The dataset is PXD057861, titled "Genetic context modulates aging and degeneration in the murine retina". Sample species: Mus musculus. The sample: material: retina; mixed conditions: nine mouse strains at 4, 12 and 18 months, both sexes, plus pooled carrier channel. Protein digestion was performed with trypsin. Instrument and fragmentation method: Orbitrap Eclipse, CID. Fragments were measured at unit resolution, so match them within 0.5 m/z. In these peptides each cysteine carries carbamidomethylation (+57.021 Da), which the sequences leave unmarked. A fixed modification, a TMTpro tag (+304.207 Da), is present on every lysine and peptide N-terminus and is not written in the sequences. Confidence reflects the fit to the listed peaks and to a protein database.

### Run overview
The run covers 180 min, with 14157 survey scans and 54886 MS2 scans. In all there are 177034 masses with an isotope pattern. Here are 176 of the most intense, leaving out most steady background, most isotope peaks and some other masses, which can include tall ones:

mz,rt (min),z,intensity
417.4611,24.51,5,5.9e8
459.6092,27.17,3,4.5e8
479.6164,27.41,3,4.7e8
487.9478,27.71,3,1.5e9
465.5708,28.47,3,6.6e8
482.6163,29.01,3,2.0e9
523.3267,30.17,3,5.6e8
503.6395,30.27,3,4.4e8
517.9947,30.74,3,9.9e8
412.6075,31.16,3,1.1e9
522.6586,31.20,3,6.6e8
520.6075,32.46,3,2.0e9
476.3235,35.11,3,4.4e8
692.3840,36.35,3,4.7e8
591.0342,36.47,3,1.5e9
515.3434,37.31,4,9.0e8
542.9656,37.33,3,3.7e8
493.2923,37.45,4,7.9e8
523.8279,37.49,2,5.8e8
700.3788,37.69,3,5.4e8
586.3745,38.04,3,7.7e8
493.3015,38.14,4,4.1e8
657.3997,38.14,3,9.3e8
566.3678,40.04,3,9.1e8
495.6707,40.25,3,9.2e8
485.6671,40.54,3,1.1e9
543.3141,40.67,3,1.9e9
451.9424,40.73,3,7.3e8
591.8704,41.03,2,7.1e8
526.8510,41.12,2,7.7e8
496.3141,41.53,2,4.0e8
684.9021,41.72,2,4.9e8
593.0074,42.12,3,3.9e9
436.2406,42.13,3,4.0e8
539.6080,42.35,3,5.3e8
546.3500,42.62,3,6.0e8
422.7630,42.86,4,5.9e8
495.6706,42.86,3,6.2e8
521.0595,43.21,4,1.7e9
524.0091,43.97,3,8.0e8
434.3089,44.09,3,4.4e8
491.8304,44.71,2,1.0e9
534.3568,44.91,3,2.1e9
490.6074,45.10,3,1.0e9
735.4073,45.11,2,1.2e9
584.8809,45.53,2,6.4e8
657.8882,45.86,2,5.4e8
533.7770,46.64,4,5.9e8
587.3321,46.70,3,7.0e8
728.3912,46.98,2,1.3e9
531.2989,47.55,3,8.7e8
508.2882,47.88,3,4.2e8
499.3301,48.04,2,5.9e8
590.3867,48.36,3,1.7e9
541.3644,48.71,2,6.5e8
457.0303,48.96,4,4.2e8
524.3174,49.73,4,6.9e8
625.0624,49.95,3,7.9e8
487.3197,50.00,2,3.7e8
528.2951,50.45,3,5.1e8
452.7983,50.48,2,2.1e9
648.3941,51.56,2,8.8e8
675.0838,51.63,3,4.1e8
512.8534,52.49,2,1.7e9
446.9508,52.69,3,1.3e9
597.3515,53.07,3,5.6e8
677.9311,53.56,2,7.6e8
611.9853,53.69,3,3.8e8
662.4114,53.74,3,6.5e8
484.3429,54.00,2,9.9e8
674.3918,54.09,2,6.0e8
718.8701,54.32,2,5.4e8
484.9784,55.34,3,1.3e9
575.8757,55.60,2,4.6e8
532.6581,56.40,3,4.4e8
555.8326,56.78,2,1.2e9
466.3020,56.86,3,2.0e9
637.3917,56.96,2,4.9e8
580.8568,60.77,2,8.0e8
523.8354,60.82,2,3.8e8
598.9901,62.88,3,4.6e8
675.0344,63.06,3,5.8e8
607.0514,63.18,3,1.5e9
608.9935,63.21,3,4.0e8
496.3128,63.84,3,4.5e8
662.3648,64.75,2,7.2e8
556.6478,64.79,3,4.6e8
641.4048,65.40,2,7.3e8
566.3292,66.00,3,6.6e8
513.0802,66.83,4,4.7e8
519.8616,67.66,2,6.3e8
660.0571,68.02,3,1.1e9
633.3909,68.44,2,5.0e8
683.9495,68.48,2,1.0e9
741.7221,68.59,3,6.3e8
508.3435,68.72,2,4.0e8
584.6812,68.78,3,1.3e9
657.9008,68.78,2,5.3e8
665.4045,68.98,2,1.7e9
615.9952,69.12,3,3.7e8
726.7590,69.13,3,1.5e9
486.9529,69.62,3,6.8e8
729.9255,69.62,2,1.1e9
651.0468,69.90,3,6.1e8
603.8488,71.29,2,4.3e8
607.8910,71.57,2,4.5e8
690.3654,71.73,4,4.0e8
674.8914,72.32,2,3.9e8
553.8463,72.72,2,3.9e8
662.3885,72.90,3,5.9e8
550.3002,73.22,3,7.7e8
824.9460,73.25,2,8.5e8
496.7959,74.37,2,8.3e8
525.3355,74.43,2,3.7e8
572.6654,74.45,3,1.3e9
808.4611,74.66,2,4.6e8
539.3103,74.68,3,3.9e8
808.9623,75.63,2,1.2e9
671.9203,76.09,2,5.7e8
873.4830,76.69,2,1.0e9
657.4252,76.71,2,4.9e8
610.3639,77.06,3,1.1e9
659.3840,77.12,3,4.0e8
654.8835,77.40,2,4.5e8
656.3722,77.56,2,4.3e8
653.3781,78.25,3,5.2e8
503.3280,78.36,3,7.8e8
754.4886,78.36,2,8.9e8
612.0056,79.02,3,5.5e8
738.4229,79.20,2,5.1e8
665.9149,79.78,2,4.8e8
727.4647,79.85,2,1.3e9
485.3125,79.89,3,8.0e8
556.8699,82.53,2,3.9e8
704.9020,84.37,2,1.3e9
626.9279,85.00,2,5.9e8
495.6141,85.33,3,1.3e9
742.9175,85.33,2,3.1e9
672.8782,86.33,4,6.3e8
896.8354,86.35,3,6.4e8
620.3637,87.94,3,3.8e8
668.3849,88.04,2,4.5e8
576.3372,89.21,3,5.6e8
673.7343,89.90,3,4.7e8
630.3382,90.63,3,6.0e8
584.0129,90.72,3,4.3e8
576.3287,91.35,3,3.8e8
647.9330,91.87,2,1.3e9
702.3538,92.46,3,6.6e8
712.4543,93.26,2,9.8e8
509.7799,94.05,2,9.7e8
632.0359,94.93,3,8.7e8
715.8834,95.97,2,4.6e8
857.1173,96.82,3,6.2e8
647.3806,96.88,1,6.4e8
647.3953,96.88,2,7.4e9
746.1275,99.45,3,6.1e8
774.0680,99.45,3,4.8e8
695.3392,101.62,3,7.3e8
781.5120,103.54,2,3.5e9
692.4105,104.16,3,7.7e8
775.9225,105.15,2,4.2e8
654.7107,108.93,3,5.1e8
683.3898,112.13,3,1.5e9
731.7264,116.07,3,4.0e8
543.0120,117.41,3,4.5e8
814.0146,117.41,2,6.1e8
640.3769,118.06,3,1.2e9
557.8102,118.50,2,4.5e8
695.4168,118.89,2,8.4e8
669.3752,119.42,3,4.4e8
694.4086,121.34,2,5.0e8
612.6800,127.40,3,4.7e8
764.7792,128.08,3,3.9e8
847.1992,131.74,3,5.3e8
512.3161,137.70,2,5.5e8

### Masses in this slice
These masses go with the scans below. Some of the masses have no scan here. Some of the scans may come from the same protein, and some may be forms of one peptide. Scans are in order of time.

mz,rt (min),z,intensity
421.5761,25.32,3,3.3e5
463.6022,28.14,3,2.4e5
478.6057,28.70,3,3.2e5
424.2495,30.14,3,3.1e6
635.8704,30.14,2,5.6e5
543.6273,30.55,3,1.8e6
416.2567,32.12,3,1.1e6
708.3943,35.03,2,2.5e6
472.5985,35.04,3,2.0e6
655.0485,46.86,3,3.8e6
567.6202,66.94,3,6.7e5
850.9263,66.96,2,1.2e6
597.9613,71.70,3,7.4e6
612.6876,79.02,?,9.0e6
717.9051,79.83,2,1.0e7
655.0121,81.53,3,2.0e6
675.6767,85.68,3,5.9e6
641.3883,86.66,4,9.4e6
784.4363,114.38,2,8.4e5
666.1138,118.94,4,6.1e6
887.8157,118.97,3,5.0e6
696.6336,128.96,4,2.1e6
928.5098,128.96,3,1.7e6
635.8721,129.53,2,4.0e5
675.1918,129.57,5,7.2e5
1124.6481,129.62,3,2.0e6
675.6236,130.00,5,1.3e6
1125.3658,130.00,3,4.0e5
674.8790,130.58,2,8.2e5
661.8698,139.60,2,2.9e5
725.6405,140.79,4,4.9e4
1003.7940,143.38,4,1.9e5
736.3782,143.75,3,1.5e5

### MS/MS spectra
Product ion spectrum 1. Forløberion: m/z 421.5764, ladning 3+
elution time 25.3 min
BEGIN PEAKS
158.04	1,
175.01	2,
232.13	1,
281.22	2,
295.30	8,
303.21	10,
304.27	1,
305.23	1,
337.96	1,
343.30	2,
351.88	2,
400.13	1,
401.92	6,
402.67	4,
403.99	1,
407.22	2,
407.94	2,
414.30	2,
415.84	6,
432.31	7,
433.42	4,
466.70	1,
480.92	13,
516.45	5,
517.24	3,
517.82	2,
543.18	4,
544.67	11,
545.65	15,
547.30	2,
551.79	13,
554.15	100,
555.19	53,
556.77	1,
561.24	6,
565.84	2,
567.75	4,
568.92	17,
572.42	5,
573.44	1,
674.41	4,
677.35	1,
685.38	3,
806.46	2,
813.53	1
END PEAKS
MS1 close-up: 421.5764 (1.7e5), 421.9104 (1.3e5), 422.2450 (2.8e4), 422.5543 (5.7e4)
Putative peptide: QRLEEAGR
Match probability: 98%
Next best: none
Source protein: ADP-ribosylhydrolase ARH1 (Adprh, P54923)
Peak assignments: y1 = 175.01 | y3 = 303.21 | y4 = 432.31 | y5 = 561.24 | b2^2 = 295.30 | b5^2 = 480.92 | b6^2 = 516.45 | b7^2 = 544.67 | b2-NH3 = 572.42 | b3-NH3 = 685.38 | b2-NH3 isotope = 573.44

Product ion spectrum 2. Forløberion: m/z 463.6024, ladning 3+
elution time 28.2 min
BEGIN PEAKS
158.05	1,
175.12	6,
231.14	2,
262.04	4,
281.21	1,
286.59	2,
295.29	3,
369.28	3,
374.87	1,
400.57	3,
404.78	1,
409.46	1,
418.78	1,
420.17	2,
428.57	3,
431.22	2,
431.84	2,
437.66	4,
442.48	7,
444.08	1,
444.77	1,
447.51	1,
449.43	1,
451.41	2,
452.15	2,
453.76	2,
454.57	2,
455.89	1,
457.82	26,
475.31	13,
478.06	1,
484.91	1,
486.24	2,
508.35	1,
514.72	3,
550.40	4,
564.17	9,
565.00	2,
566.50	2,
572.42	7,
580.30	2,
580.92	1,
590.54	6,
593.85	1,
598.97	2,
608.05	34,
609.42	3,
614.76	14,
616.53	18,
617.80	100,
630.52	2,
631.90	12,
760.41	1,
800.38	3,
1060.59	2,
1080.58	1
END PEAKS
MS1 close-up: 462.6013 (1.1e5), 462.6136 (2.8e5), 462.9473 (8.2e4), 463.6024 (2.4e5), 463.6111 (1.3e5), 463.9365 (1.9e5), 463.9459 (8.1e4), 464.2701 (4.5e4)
Putative peptide: RQPIDNVSR
Match probability: 99%
Next best: none
Source protein: Integrator complex subunit 1 (Ints1, Q6P4S8)
Peak assignments: y1 = 175.12 | y2 = 262.04 | y4 = 475.31 | y7 = 800.38 | b1^2 = 231.14 | b2^2 = 295.29 | b6^2 = 514.72 | b7^2 = 564.17 | b8^2 = 608.05

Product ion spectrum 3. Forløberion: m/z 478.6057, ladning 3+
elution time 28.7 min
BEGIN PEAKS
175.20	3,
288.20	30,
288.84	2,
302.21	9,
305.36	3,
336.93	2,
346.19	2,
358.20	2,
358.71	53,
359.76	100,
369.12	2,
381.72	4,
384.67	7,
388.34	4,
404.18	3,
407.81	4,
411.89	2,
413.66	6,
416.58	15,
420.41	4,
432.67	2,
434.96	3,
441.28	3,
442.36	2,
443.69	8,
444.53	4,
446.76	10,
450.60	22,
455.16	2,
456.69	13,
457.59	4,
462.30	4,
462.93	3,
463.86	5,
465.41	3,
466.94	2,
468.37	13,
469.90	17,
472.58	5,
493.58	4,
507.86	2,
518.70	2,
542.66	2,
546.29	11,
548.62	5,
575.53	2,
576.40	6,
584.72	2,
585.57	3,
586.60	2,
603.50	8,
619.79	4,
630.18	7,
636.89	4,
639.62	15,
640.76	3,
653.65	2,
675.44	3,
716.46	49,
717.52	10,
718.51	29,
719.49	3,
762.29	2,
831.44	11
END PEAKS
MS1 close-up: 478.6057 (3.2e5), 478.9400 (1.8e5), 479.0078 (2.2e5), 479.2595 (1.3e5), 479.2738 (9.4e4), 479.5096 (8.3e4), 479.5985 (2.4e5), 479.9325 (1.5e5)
Putative peptide: RSLGLEDPSR
Match probability: 75%
Next best: none
Source protein: DDB1- and CUL4-associated factor 6 (Dcaf6, Q9DC22), if the peptide is right
Peak assignments: y1 = 175.20 | y5^2 = 302.21 | y6 = 716.46 | y6^2 = 358.71 | y8^2 = 443.69 | b4 = 718.51 | b4^2 = 359.76 | b5 = 831.44 | b5^2 = 416.58 | y6 isotope = 717.52 | b4 isotope = 719.49

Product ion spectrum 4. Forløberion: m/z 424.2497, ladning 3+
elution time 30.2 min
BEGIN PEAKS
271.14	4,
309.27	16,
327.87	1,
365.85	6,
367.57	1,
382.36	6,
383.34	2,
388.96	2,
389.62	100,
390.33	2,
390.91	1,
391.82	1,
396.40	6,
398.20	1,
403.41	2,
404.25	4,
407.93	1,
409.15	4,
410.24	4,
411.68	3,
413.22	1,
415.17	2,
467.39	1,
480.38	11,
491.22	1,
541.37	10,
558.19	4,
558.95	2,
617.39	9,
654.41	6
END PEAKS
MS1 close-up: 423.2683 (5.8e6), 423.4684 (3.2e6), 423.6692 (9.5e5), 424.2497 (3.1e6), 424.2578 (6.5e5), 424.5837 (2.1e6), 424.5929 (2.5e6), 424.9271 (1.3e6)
Putative peptide: VHIHAAYR
Match probability: 99%
Next best: none
Source protein: Basigin (Bsg, P18572)
Peak assignments: y3 = 409.15 | y4 = 480.38 | y5 = 617.39 | y5^2 = 309.27 | y6^2 = 365.85 | b1 = 404.25 | b2 = 541.37 | b2^2 = 271.14 | b3 = 654.41 | b4^2 = 396.40

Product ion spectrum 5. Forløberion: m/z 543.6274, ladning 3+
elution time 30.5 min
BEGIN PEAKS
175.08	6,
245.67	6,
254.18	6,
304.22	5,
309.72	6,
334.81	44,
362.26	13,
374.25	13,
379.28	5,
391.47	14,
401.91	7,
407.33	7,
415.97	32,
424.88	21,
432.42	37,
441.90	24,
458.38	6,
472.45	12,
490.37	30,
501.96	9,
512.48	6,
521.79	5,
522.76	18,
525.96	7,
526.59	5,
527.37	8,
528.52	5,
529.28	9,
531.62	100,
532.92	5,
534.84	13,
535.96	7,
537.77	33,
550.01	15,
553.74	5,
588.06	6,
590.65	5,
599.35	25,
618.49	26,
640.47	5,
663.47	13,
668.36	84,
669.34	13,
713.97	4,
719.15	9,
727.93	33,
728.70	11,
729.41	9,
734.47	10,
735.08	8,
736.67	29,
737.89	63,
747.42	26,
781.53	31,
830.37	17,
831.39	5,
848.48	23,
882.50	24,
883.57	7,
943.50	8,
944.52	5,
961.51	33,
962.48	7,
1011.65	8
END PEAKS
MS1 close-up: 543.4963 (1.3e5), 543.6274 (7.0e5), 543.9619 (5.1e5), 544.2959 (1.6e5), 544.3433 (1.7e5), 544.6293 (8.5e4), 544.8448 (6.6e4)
Putative peptide: GQQETLHVQER
Match probability: 99%
Next best: none
Source protein: Solute carrier family 25 (mitochondrial carrier; phosphate carrier), member 23 (Slc25a23, F7BBH5)
Peak assignments: y1 = 175.08 | y2 = 304.22 | y3 = 432.42 | y5 = 668.36 | y5^2 = 334.81 | y6 = 781.53 | y6^2 = 391.47 | y7 = 882.50 | y7^2 = 441.90 | y8 = 1011.65 | b1 = 362.26 | b2 = 490.37 | b3 = 618.49 | b4 = 747.42 | b5 = 848.48 | b5^2 = 424.88 | b6 = 961.51 | b7^2 = 550.01 | b8^2 = 599.35 | b9^2 = 663.47 | b10^2 = 727.93 | b4-H2O = 729.41 | b5-H2O^2 = 415.97 | b10-H2O^2 = 719.15 | b6-H2O^2 or b2-H2O = 472.45 | precursor-H2O^3 = 537.77 | y5 isotope = 669.34 | y7 isotope = 883.57 | b6 isotope = 962.48

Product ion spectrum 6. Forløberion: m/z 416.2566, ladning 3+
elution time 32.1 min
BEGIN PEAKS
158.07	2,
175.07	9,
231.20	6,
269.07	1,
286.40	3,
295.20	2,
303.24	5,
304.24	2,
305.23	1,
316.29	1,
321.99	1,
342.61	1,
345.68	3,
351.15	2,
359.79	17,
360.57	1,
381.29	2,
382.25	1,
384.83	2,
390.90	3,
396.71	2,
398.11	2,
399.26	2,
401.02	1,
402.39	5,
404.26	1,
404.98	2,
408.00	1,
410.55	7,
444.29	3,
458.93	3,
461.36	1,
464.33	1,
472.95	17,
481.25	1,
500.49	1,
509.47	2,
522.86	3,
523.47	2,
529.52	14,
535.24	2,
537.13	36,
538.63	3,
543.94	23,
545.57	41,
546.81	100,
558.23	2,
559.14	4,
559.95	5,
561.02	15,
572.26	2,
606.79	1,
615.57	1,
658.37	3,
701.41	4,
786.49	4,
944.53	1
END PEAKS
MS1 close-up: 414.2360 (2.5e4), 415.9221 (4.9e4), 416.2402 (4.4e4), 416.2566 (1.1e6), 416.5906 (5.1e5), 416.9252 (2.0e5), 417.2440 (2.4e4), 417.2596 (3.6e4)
Putative peptide: RQELLQR
Match probability: 98%
Next best: none
Source protein: Ciliated left-right organizer ZP-N domains-containing protein (Ciroz, B1ARY8) (or a close relative)
Peak assignments: y1 = 175.07 | y2 = 303.24 | y4 = 529.52 | y5 = 658.37 | y6 = 786.49 | b1^2 = 231.20 | b3^2 = 359.79 | b5^2 = 472.95 | b6^2 = 537.13 | y3-NH3 = 399.26 | y6-H2O^2 = 384.83 | b3-NH3 = 701.41 | precursor-H2O^3 = 410.55

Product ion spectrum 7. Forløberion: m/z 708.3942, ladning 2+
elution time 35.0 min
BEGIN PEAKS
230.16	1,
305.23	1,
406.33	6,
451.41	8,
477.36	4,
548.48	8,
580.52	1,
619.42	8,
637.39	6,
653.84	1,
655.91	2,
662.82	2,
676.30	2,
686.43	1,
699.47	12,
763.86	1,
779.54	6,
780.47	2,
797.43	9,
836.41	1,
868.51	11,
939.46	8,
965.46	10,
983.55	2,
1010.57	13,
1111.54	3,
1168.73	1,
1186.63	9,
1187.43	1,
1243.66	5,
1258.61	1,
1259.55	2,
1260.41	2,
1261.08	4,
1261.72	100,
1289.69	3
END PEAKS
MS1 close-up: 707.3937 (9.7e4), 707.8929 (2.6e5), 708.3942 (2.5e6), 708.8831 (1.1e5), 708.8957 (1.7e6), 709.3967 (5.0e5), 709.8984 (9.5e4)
Putative peptide: M(ox)QAQGEK
Match probability: 95%
Next best: none
Source protein: Solute carrier family 25 (mitochondrial carrier; phosphate carrier), member 23 (Slc25a23, F7BBH5)
Peak assignments: y1 = 451.41 | y3 = 637.39 | b4 = 779.54 | b6 = 965.46 | y3-H2O = 619.42 | precursor-H2O^2 = 699.47 | b4 isotope = 780.47

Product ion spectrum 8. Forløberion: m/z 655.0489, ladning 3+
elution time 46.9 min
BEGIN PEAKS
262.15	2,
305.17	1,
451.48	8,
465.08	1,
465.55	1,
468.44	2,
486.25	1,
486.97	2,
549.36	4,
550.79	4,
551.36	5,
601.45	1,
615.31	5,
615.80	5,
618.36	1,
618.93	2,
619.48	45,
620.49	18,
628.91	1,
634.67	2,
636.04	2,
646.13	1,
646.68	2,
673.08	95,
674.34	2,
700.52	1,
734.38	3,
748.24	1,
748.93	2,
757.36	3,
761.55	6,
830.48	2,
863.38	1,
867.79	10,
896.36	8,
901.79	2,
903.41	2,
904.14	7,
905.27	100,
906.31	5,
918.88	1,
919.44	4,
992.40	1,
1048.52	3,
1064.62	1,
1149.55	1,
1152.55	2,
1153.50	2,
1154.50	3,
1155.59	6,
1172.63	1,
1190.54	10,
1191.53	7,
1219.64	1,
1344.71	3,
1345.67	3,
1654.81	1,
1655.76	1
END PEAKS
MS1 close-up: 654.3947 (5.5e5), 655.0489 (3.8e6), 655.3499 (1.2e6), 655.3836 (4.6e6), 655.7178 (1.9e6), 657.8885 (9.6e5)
Putative peptide: YKAEEDPAK
Match probability: 99%
Next best: none
Source protein: Phosphatidylinositol transfer protein alpha isoform (Pitpna, P53810)
Peak assignments: y1 = 451.48 | y3 = 619.48 | y4 = 734.38 | b4^2 = 550.79 | b5^2 = 615.31 | b6 = 1344.71 | b6^2 = 673.08 | b8^2 = 757.36 | y3 isotope = 620.49 | b6 isotope = 1345.67

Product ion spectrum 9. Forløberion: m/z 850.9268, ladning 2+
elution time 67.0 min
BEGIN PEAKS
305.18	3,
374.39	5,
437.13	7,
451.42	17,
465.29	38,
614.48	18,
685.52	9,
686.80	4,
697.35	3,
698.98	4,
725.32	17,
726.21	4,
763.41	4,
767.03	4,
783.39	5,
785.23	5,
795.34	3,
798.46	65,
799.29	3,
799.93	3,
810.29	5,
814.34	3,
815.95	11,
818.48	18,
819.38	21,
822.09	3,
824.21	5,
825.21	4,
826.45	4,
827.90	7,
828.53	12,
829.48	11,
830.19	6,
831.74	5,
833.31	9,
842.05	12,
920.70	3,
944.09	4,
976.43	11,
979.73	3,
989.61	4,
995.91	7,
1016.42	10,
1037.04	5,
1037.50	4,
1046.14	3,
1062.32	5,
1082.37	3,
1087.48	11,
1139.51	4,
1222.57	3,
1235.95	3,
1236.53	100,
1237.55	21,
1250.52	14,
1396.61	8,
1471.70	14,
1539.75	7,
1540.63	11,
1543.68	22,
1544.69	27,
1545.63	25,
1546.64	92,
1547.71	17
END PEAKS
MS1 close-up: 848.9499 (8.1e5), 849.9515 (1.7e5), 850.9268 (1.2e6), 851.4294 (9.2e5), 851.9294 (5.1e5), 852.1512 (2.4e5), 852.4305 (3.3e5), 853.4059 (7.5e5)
Putative peptide: CPYMCAYK
Match probability: 99%
Next best: none
Source protein: Phosphatidylinositol transfer protein alpha isoform (Pitpna, P53810)
Peak assignments: y1 = 451.42 | y2 = 614.48 | y3 = 685.52 | y5 = 976.43 | y6 = 1139.51 | y7 = 1236.53 | b1 = 465.29 | b3 = 725.32 | b5 = 1016.42 | b6 = 1087.48 | b7 = 1250.52 | a1 = 437.13 | a3 = 697.35 | a7 = 1222.57 | y4-NH3 or a4 = 828.53 | precursor-H2O^2 = 842.05 | b3 isotope = 726.21 | y7 isotope = 1237.55

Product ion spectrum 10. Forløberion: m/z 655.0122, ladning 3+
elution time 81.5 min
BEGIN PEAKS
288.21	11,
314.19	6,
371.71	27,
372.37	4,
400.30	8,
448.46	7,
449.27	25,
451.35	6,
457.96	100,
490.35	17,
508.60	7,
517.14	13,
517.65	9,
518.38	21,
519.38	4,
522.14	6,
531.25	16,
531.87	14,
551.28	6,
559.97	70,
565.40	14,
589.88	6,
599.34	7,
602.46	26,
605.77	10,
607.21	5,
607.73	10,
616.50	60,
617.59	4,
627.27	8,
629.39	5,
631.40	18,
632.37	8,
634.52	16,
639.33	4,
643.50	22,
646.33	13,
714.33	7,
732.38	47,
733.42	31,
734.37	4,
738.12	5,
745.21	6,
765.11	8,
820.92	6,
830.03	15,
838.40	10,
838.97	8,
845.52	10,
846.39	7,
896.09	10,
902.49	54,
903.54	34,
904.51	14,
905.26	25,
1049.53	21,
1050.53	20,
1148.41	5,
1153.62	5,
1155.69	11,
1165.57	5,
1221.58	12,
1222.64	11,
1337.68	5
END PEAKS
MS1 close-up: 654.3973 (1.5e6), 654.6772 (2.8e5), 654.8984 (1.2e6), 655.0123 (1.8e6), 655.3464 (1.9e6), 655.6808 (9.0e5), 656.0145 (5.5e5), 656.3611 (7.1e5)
Putative peptide: ANHDGDFGITLTELR
Match probability: 99%
Next best: none
Source protein: Plasma membrane calcium-transporting ATPase 1 (Atp2b1, G5E829)
Peak assignments: y2 = 288.21 | y4 = 518.38 | y5 = 631.40 | y6 = 732.38 | y7 = 845.52 | y8 = 902.49 | y9 = 1049.53 | y11 = 1221.58 | b2 = 490.35 | b3 = 627.27 | b3^2 = 314.19 | b4^2 = 371.71 | b6^2 = 457.96 | b7^2 = 531.25 | b8^2 = 559.97 | b9^2 = 616.50 | b13^2 = 838.40 | y11-H2O^2 = 602.46 | b12-H2O^2 = 765.11 | a3 = 599.34 | b5^2 or y3-NH3 = 400.30 | y4 isotope = 519.38 | y5 isotope = 632.37 | y8 isotope = 903.54 | y11 isotope = 1222.64

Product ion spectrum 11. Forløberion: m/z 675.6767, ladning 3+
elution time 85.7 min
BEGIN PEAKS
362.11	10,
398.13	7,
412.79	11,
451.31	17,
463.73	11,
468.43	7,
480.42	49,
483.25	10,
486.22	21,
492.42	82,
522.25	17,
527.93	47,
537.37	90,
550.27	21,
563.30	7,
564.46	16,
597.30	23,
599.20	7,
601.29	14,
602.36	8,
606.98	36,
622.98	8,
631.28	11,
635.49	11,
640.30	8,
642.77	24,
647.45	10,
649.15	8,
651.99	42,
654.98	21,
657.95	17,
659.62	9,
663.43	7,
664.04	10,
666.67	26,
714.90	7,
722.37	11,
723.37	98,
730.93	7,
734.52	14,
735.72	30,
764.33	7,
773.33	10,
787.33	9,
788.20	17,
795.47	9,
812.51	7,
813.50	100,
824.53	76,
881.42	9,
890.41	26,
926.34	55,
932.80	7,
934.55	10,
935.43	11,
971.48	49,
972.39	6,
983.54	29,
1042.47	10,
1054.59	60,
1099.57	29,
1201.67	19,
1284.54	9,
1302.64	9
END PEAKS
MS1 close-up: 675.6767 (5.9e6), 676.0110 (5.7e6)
Putative peptide: YETDIGAFTWGPHAR
Match probability: 99%
Next best: none
Source protein: Amphiphysin (Amph, A0A668KM31)
Peak assignments: y4 = 480.42 | y5 = 537.37 | y6 = 723.37 | y7 = 824.53 | y7^2 = 412.79 | y8 = 971.48 | y8^2 = 486.22 | y9 = 1042.47 | y9^2 = 522.25 | y10 = 1099.57 | y10^2 = 550.27 | y11^2 = 606.98 | y13^2 = 714.90 | b1 = 468.43 | b2 = 597.30 | b4 = 813.50 | b6 = 983.54 | b6^2 = 492.42 | b7 = 1054.59 | b7^2 = 527.93 | b8 = 1201.67 | b8^2 = 601.29 | b9 = 1302.64 | b9^2 = 651.99 | b11^2 = 773.33 | b13^2 = 890.41 | b14^2 = 926.34 | b4-H2O = 795.47 | b11-H2O^2 = 764.33 | y8 isotope = 972.39

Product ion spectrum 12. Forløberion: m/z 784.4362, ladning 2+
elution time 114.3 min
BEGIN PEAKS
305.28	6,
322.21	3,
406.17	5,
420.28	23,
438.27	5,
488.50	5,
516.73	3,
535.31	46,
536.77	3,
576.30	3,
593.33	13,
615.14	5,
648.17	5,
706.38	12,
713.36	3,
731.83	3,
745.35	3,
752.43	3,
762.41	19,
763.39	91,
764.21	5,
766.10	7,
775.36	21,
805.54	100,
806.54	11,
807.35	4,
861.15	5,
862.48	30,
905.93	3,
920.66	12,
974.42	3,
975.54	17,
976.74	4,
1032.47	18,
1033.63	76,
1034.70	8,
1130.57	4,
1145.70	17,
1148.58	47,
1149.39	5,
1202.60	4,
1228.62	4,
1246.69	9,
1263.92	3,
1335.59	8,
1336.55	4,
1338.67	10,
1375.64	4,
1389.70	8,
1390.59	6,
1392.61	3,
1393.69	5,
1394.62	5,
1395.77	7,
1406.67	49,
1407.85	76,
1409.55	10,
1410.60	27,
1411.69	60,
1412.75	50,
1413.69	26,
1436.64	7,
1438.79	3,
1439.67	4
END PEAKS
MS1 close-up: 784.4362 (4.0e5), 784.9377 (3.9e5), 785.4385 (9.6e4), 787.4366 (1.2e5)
Putative peptide: DDLDVIGLTFR
Match probability: 99%
Next best: none
Source protein: Arrestin-C (Arr3, Q9EQP6)
Peak assignments: y2 = 322.21 | y5 = 593.33 | y6 = 706.38 | y7 = 805.54 | y8 = 920.66 | y9 = 1033.63 | y10 = 1148.58 | b1 = 420.28 | b2 = 535.31 | b4 = 763.39 | b5 = 862.48 | b6 = 975.54 | b7 = 1032.47 | b8 = 1145.70 | b9 = 1246.69 | b10 = 1393.69 | y3-NH3 = 406.17 | y5-NH3 = 576.30 | y10-H2O = 1130.57 | b4-H2O = 745.35 | b9-H2O = 1228.62 | precursor-H2O^2 = 775.36 | b4 isotope = 764.21 | y7 isotope = 806.54 | y9 isotope = 1034.70 | y10 isotope = 1149.39 | b10 isotope = 1394.62

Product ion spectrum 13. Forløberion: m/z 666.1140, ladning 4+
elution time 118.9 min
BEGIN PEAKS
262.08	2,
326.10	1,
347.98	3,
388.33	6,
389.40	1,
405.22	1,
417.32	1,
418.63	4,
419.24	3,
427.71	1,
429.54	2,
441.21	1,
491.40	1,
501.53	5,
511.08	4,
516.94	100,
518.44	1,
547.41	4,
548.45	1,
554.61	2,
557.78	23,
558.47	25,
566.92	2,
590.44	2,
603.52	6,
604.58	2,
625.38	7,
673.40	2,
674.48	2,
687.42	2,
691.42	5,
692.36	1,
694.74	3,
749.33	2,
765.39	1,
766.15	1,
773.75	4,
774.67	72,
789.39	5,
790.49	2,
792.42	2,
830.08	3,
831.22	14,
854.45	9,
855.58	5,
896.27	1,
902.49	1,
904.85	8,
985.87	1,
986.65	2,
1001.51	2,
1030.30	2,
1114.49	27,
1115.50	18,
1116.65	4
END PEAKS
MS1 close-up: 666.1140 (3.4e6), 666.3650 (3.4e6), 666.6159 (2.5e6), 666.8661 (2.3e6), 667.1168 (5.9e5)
Putative peptide: WVTYFNKPDIDAWELR
Match probability: 99%
Next best: none
Source protein: Cytochrome c oxidase subunit 5A, mitochondrial (Cox5a, P12787)
Peak assignments: y5 = 674.48 | y6 = 789.39 | y9 = 1114.49 | y9^2 = 557.78 | y11^2 = 831.22 | b2 = 590.44 | b3 = 691.42 | b4 = 854.45 | b7^2 = 774.67 | b3-H2O = 673.40 | b3 isotope = 692.36 | y6 isotope = 790.49 | b4 isotope = 855.58

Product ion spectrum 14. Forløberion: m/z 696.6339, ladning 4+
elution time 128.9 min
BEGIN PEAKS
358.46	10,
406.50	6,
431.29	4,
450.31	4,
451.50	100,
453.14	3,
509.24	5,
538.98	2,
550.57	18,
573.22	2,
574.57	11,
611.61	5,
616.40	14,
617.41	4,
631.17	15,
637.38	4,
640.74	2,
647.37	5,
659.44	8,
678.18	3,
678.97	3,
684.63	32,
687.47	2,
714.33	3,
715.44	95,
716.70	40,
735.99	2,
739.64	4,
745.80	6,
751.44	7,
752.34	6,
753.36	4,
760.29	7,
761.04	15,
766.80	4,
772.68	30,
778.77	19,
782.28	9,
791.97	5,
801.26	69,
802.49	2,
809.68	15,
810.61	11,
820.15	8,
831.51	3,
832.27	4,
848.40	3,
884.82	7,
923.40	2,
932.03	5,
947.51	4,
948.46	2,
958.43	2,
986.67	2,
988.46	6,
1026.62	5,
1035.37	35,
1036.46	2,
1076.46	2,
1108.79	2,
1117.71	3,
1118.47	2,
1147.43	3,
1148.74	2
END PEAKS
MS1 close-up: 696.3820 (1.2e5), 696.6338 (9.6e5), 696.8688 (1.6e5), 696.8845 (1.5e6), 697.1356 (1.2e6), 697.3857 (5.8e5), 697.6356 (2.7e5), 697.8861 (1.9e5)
Putative peptide: TPLVPGFECSGIVEALGDSVK
Match probability: 99%
Next best: none
Source protein: Synaptic vesicle membrane protein VAT-1 homolog-like (Vat1l, Q80TB8)
Peak assignments: y1 = 451.50 | y2 = 550.57 | y5 = 809.68 | y13^2 = 820.15 | y14^2 = 884.82 | y17^2 = 1035.37 | b1 = 406.50 | b3 = 616.40 | b4 = 715.44 | b4^2 = 358.46 | b12^2 = 782.28 | b11-H2O^2 = 716.70 | b3 isotope = 617.41

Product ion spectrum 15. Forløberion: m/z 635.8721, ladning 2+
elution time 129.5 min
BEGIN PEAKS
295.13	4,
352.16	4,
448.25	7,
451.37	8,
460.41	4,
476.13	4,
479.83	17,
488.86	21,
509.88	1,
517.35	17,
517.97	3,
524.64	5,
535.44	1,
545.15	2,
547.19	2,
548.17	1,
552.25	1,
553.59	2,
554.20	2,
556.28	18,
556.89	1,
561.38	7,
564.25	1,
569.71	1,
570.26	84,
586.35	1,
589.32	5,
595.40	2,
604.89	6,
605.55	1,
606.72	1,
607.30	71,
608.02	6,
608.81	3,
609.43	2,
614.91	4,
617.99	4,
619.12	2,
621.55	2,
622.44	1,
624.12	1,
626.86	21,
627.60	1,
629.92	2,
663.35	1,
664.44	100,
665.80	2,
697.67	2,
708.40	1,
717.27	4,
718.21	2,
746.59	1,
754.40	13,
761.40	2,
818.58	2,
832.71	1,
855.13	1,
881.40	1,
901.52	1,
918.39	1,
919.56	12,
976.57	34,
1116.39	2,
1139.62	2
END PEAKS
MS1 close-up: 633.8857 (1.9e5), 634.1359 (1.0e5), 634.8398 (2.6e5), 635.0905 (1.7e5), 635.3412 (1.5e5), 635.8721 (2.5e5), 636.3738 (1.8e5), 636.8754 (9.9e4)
Putative peptide: VIFPGTGYL
Match probability: 99%
Next best: none
Source protein: Fatty acid synthase (Fasn, P19096)
Peak assignments: y2 = 295.13 | y3 = 352.16 | y6 = 607.30 | y7 = 754.40 | b2 = 517.35 | b3 = 664.44 | b5 = 818.58 | b6 = 919.56 | b7 = 976.57 | y6-H2O = 589.32 | precursor-H2O^2 = 626.86

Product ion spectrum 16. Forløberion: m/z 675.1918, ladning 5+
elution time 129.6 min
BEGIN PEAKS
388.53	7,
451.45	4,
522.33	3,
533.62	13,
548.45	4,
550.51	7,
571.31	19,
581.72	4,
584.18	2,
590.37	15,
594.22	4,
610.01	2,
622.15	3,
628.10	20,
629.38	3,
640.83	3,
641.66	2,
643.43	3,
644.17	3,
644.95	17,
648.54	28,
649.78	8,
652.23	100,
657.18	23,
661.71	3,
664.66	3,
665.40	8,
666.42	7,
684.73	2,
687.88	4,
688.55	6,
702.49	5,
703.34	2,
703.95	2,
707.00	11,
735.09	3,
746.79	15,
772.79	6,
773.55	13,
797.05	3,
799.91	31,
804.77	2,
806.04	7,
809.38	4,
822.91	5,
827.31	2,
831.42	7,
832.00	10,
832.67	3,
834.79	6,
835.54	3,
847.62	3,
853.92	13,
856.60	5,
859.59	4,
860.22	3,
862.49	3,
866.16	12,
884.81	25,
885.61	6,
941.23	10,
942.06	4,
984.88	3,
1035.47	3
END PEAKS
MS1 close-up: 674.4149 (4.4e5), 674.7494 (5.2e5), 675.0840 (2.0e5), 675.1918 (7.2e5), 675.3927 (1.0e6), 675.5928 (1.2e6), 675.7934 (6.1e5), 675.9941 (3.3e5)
Putative peptide: VIQELRPTLNELGISTPEELGLDKV
Match probability: 99%
Next best: none
Source protein: Cytochrome c oxidase subunit 5A, mitochondrial (Cox5a, P12787)
Peak assignments: y2 = 550.51 | y3 = 665.40 | y5 = 835.54 | y9^2 = 652.23 | y11^2 = 746.79 | b11^2 = 799.91 | b13^2 = 884.81 | b14^2 = 941.23

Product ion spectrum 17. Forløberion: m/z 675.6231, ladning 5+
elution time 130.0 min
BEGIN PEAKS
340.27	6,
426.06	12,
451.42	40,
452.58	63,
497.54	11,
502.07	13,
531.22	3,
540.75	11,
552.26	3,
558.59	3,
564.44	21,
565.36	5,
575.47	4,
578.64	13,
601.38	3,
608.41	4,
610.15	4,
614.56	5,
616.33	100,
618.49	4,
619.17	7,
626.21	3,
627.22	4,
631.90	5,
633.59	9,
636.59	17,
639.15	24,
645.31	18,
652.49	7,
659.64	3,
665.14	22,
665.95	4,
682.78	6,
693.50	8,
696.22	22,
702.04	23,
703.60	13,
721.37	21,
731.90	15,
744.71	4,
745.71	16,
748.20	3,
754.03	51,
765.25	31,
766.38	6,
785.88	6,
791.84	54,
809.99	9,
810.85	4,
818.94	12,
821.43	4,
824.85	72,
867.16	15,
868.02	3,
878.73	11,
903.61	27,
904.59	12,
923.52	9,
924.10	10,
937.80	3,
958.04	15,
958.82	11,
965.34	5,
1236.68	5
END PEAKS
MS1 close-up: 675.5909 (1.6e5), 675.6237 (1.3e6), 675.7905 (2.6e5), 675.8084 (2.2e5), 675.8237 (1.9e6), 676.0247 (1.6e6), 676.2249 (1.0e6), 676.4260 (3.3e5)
Putative peptide: IKPTTLQVENISIGGVLVPLELK
Match probability: 99%
Next best: none
Source protein: CB1 cannabinoid receptor-interacting protein 1 (Cnrip1, Q5M8N0)
Peak assignments: y1 = 451.42 | y2 = 564.44 | y3 = 693.50 | y5 = 903.61 | y5^2 = 452.58 | y6^2 = 502.07 | y7^2 = 558.59 | y9^2 = 636.59 | y10^2 = 665.14 | y11^2 = 721.37 | y12^2 = 765.25 | y14^2 = 878.73 | b2^2 = 426.06 | b5^2 = 575.47 | b6^2 = 631.90 | b7^2 = 696.22 | b8^2 = 745.71 | b9^2 = 809.99 | b10^2 = 867.16 | b11^2 = 923.52 | b12-H2O^2 = 958.04 | y2 isotope = 565.36 | y5 isotope = 904.59

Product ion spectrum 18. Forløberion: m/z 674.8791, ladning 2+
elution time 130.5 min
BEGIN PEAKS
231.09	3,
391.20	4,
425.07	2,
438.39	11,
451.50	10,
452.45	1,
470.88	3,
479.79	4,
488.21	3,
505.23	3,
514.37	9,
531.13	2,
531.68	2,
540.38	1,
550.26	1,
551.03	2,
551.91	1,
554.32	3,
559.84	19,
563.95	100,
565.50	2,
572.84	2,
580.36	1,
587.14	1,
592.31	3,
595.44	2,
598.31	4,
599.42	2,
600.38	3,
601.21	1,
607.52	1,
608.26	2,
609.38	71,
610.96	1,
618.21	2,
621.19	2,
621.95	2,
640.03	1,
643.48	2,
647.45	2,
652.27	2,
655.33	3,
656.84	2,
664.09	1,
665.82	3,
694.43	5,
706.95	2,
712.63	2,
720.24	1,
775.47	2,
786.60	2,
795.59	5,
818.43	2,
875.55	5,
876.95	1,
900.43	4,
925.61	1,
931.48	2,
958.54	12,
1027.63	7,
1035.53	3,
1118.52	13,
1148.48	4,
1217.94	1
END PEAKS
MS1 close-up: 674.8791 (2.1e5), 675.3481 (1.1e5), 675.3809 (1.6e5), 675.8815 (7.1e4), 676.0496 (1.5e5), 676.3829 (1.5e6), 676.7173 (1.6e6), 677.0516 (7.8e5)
Putative peptide: LLYTYCVI
Match probability: 90%
Next best: none
Source protein: General transcription factor IIIC, polypeptide 3 (Gtf3c3, Q3TMP1)
Peak assignments: y2 = 231.09 | y3 = 391.20 | y4 = 554.32 | y5 = 655.33 | b3 = 694.43 | b4 = 795.59 | b5 = 958.54 | b6 = 1118.52 | b2-NH3 = 514.37 | precursor-H2O^2 = 665.82

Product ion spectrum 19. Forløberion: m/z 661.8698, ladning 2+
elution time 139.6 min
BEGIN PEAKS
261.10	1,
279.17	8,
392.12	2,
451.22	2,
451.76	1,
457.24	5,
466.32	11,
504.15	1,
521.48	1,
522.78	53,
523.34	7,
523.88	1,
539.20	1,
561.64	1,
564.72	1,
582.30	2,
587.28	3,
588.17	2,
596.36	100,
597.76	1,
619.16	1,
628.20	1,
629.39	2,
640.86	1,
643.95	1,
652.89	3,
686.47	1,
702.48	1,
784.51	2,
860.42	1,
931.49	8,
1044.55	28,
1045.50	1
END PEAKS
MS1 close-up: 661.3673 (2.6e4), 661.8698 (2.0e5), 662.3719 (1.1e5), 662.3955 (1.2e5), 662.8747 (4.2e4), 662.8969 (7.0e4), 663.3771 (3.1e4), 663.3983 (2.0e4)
Putative peptide: SFYGTALFL
Match probability: 99%
Next best: none
Source protein: Fatty acid synthase (Fasn, P19096)
Peak assignments: y2 = 279.17 | b7 = 1044.55 | y8 or b6 = 931.49 | precursor-H2O^2 = 652.89 | b7 isotope = 1045.50

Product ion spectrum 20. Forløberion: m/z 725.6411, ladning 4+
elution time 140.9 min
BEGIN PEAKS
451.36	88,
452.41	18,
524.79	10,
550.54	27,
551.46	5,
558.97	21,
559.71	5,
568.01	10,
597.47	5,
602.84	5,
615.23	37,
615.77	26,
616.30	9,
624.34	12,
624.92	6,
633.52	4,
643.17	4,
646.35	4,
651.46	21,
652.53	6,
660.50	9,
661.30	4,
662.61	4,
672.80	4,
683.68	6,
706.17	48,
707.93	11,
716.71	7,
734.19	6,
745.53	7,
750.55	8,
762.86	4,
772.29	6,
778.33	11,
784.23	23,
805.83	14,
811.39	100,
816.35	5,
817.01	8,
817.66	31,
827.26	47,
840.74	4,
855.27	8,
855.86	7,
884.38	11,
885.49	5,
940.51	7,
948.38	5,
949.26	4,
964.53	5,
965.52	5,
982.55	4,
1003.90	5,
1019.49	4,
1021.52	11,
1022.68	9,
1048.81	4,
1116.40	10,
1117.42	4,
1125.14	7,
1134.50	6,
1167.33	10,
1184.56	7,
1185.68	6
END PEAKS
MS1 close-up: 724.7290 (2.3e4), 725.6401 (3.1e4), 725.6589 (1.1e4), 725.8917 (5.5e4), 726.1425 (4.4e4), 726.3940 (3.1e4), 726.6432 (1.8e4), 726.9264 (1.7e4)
Putative peptide: FADDMYSLYGGNAVVELVTVK
Match probability: 99%
Next best: none
Source protein: Renin receptor (Atp6ap2, Q9CYN9)
Peak assignments: y1 = 451.36 | y2 = 550.54 | y3 = 651.46 | y4 = 750.55 | y12^2 = 745.53 | y13^2 = 827.26 | b5 = 884.38 | b7 = 1134.50 | b7^2 = 568.01 | b8^2 = 624.34 | b9^2 = 706.17 | b11^2 = 762.86 | b18^2 = 1125.14 | y3-H2O = 633.52 | y11-H2O^2 = 707.93 | b7-H2O or b18-H2O^2 = 1116.40 | y2 isotope = 551.46 | y3 isotope = 652.53 | b5 isotope = 885.49

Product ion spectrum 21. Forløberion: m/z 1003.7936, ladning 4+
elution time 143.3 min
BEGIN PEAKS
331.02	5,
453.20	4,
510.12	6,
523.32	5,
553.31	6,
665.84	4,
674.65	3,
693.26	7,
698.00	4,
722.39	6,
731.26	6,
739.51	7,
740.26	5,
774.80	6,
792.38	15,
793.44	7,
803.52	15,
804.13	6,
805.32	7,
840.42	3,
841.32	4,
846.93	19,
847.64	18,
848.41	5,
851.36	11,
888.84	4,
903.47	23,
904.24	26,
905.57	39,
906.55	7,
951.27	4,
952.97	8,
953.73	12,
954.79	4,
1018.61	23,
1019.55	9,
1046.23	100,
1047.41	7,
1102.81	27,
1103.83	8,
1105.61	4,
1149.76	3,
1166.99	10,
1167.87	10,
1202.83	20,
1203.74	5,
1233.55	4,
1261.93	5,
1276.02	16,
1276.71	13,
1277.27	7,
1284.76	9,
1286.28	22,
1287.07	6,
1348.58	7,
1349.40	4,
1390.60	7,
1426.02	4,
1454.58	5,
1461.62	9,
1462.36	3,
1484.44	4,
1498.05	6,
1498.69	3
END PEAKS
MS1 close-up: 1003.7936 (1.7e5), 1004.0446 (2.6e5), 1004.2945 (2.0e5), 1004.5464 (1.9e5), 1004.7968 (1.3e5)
Putative peptide: ESGDVLLSGADIFAELGEVISGAKPAHCEK
Match probability: 99%
Next best: none
Source protein: Ketimine reductase mu-crystallin (Crym, O54983)
Peak assignments: y6^2 = 523.32 | y7^2 = 739.51 | y9^2 = 803.52 | y10^2 = 846.93 | y11^2 = 903.47 | y15^2 = 1102.81 | y16^2 = 1166.99 | y17^2 = 1202.83 | y18^2 = 1276.02 | y18^3 = 851.36 | y20^2 = 1390.60 | y21^2 = 1426.02 | y22^2 = 1454.58 | y23^2 = 1498.05 | b4 = 693.26 | b5 = 792.38 | b6 = 905.57 | b7 = 1018.61 | b8 = 1105.61 | b10 = 1233.55 | b11 = 1348.58 | b12 = 1461.62 | b24^2 = 1484.44 | y3-H2O = 722.39 | b5 isotope = 793.44 | b6 isotope = 906.55 | b7 isotope = 1019.55 | b11 isotope = 1349.40

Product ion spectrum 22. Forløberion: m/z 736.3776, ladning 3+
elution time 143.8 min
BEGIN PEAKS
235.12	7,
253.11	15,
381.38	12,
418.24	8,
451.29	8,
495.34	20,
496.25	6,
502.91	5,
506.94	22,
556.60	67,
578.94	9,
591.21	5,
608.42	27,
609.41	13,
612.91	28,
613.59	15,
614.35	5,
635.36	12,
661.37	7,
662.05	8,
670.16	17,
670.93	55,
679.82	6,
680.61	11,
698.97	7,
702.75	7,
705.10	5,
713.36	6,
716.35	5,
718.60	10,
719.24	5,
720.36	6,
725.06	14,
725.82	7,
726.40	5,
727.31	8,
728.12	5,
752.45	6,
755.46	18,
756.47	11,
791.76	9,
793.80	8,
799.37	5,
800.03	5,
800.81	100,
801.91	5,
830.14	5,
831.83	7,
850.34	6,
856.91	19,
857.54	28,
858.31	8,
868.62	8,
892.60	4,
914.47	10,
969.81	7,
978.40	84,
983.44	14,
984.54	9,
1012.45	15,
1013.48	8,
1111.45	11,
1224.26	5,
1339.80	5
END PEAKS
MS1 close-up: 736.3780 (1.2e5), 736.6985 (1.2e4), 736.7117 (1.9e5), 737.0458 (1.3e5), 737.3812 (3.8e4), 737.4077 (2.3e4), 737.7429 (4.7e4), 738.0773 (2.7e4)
Putative peptide: ISSCMEVLDLFLNQPH
Match probability: 99%
Next best: none
Source protein: Fatty acid synthase (Fasn, P19096)
Peak assignments: y2 = 253.11 | y3 = 381.38 | y4 = 495.34 | y5 = 608.42 | y6 = 755.46 | y7 = 868.62 | y8 = 983.44 | b1 = 418.24 | b4 = 752.45 | b6 = 1012.45 | b6^2 = 506.94 | b7 = 1111.45 | b7^2 = 556.60 | b8^2 = 612.91 | b9 = 1339.80 | b9^2 = 670.16 | b10^2 = 727.31 | b11^2 = 800.81 | b12^2 = 856.91 | b13^2 = 914.47 | b14^2 = 978.40 | y2-H2O = 235.12 | y5-NH3 = 591.21 | y13-H2O^2 = 799.37 | b9-H2O^2 = 661.37 | y4 isotope = 496.25 | y5 isotope = 609.41 | y6 isotope = 756.47 | y8 isotope = 984.54 | b6 isotope = 1013.48

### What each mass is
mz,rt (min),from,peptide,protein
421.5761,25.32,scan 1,QRLEEAGR,Adprh
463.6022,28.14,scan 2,RQPIDNVSR,Ints1
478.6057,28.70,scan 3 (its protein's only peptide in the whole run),RSLGLEDPSR (uncertain),"Dcaf6, if the peptide is right (rests on one peptide)"
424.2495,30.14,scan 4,VHIHAAYR,Bsg
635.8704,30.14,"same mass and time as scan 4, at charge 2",VHIHAAYR,Bsg
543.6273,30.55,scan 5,GQQETLHVQER,Slc25a23
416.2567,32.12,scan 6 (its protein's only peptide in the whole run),RQELLQR,Ciroz (or a close relative) (rests on one peptide)
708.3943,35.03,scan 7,M(ox)QAQGEK,Slc25a23
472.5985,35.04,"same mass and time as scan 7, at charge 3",M(ox)QAQGEK,Slc25a23
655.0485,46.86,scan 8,YKAEEDPAK,Pitpna
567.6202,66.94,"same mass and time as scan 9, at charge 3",CPYMCAYK,Pitpna
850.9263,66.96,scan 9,CPYMCAYK,Pitpna
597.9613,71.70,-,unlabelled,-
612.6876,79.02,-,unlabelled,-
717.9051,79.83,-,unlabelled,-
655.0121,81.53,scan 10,ANHDGDFGITLTELR,Atp2b1
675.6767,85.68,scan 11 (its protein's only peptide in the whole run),YETDIGAFTWGPHAR,Amph (rests on one peptide)
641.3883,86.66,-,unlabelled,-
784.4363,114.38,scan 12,DDLDVIGLTFR,Arr3
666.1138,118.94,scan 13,WVTYFNKPDIDAWELR,Cox5a
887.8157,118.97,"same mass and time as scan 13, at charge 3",WVTYFNKPDIDAWELR,Cox5a
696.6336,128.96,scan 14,TPLVPGFECSGIVEALGDSVK,Vat1l
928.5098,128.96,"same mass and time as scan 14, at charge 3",TPLVPGFECSGIVEALGDSVK,Vat1l
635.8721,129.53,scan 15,VIFPGTGYL,Fasn
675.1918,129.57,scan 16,VIQELRPTLNELGISTPEELGLDKV,Cox5a
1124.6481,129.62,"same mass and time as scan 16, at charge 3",VIQELRPTLNELGISTPEELGLDKV,Cox5a
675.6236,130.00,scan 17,IKPTTLQVENISIGGVLVPLELK,Cnrip1
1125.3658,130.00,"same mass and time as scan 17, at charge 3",IKPTTLQVENISIGGVLVPLELK,Cnrip1
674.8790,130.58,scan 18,LLYTYCVI,Gtf3c3
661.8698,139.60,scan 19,SFYGTALFL,Fasn
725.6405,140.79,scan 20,FADDMYSLYGGNAVVELVTVK,Atp6ap2
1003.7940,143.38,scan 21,ESGDVLLSGADIFAELGEVISGAKPAHCEK,Crym
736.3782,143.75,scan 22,ISSCMEVLDLFLNQPH,Fasn

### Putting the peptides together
- Scans 5 and 7: 2 peptides of Solute carrier family 25 (mitochondrial carrier; phosphate carrier), member 23 (Slc25a23, F7BBH5). These scans cover residues 19-29 and 151-157 of its 176 residues.
- Scans 8 and 9: 2 peptides of Phosphatidylinositol transfer protein alpha isoform (Pitpna, P53810). These scans cover residues 155-163 and 188-195 of its 271 residues.
- Scans 13 and 16: 2 peptides of Cytochrome c oxidase subunit 5A, mitochondrial (Cox5a, P12787). These scans cover residues 52-67 and 122-146 of its 146 residues.
- Scans 15, 19 and 22: 3 peptides of Fatty acid synthase (Fasn, P19096). These scans cover residues 884-892, 1388-1396 and 2081-2096 of its 2504 residues.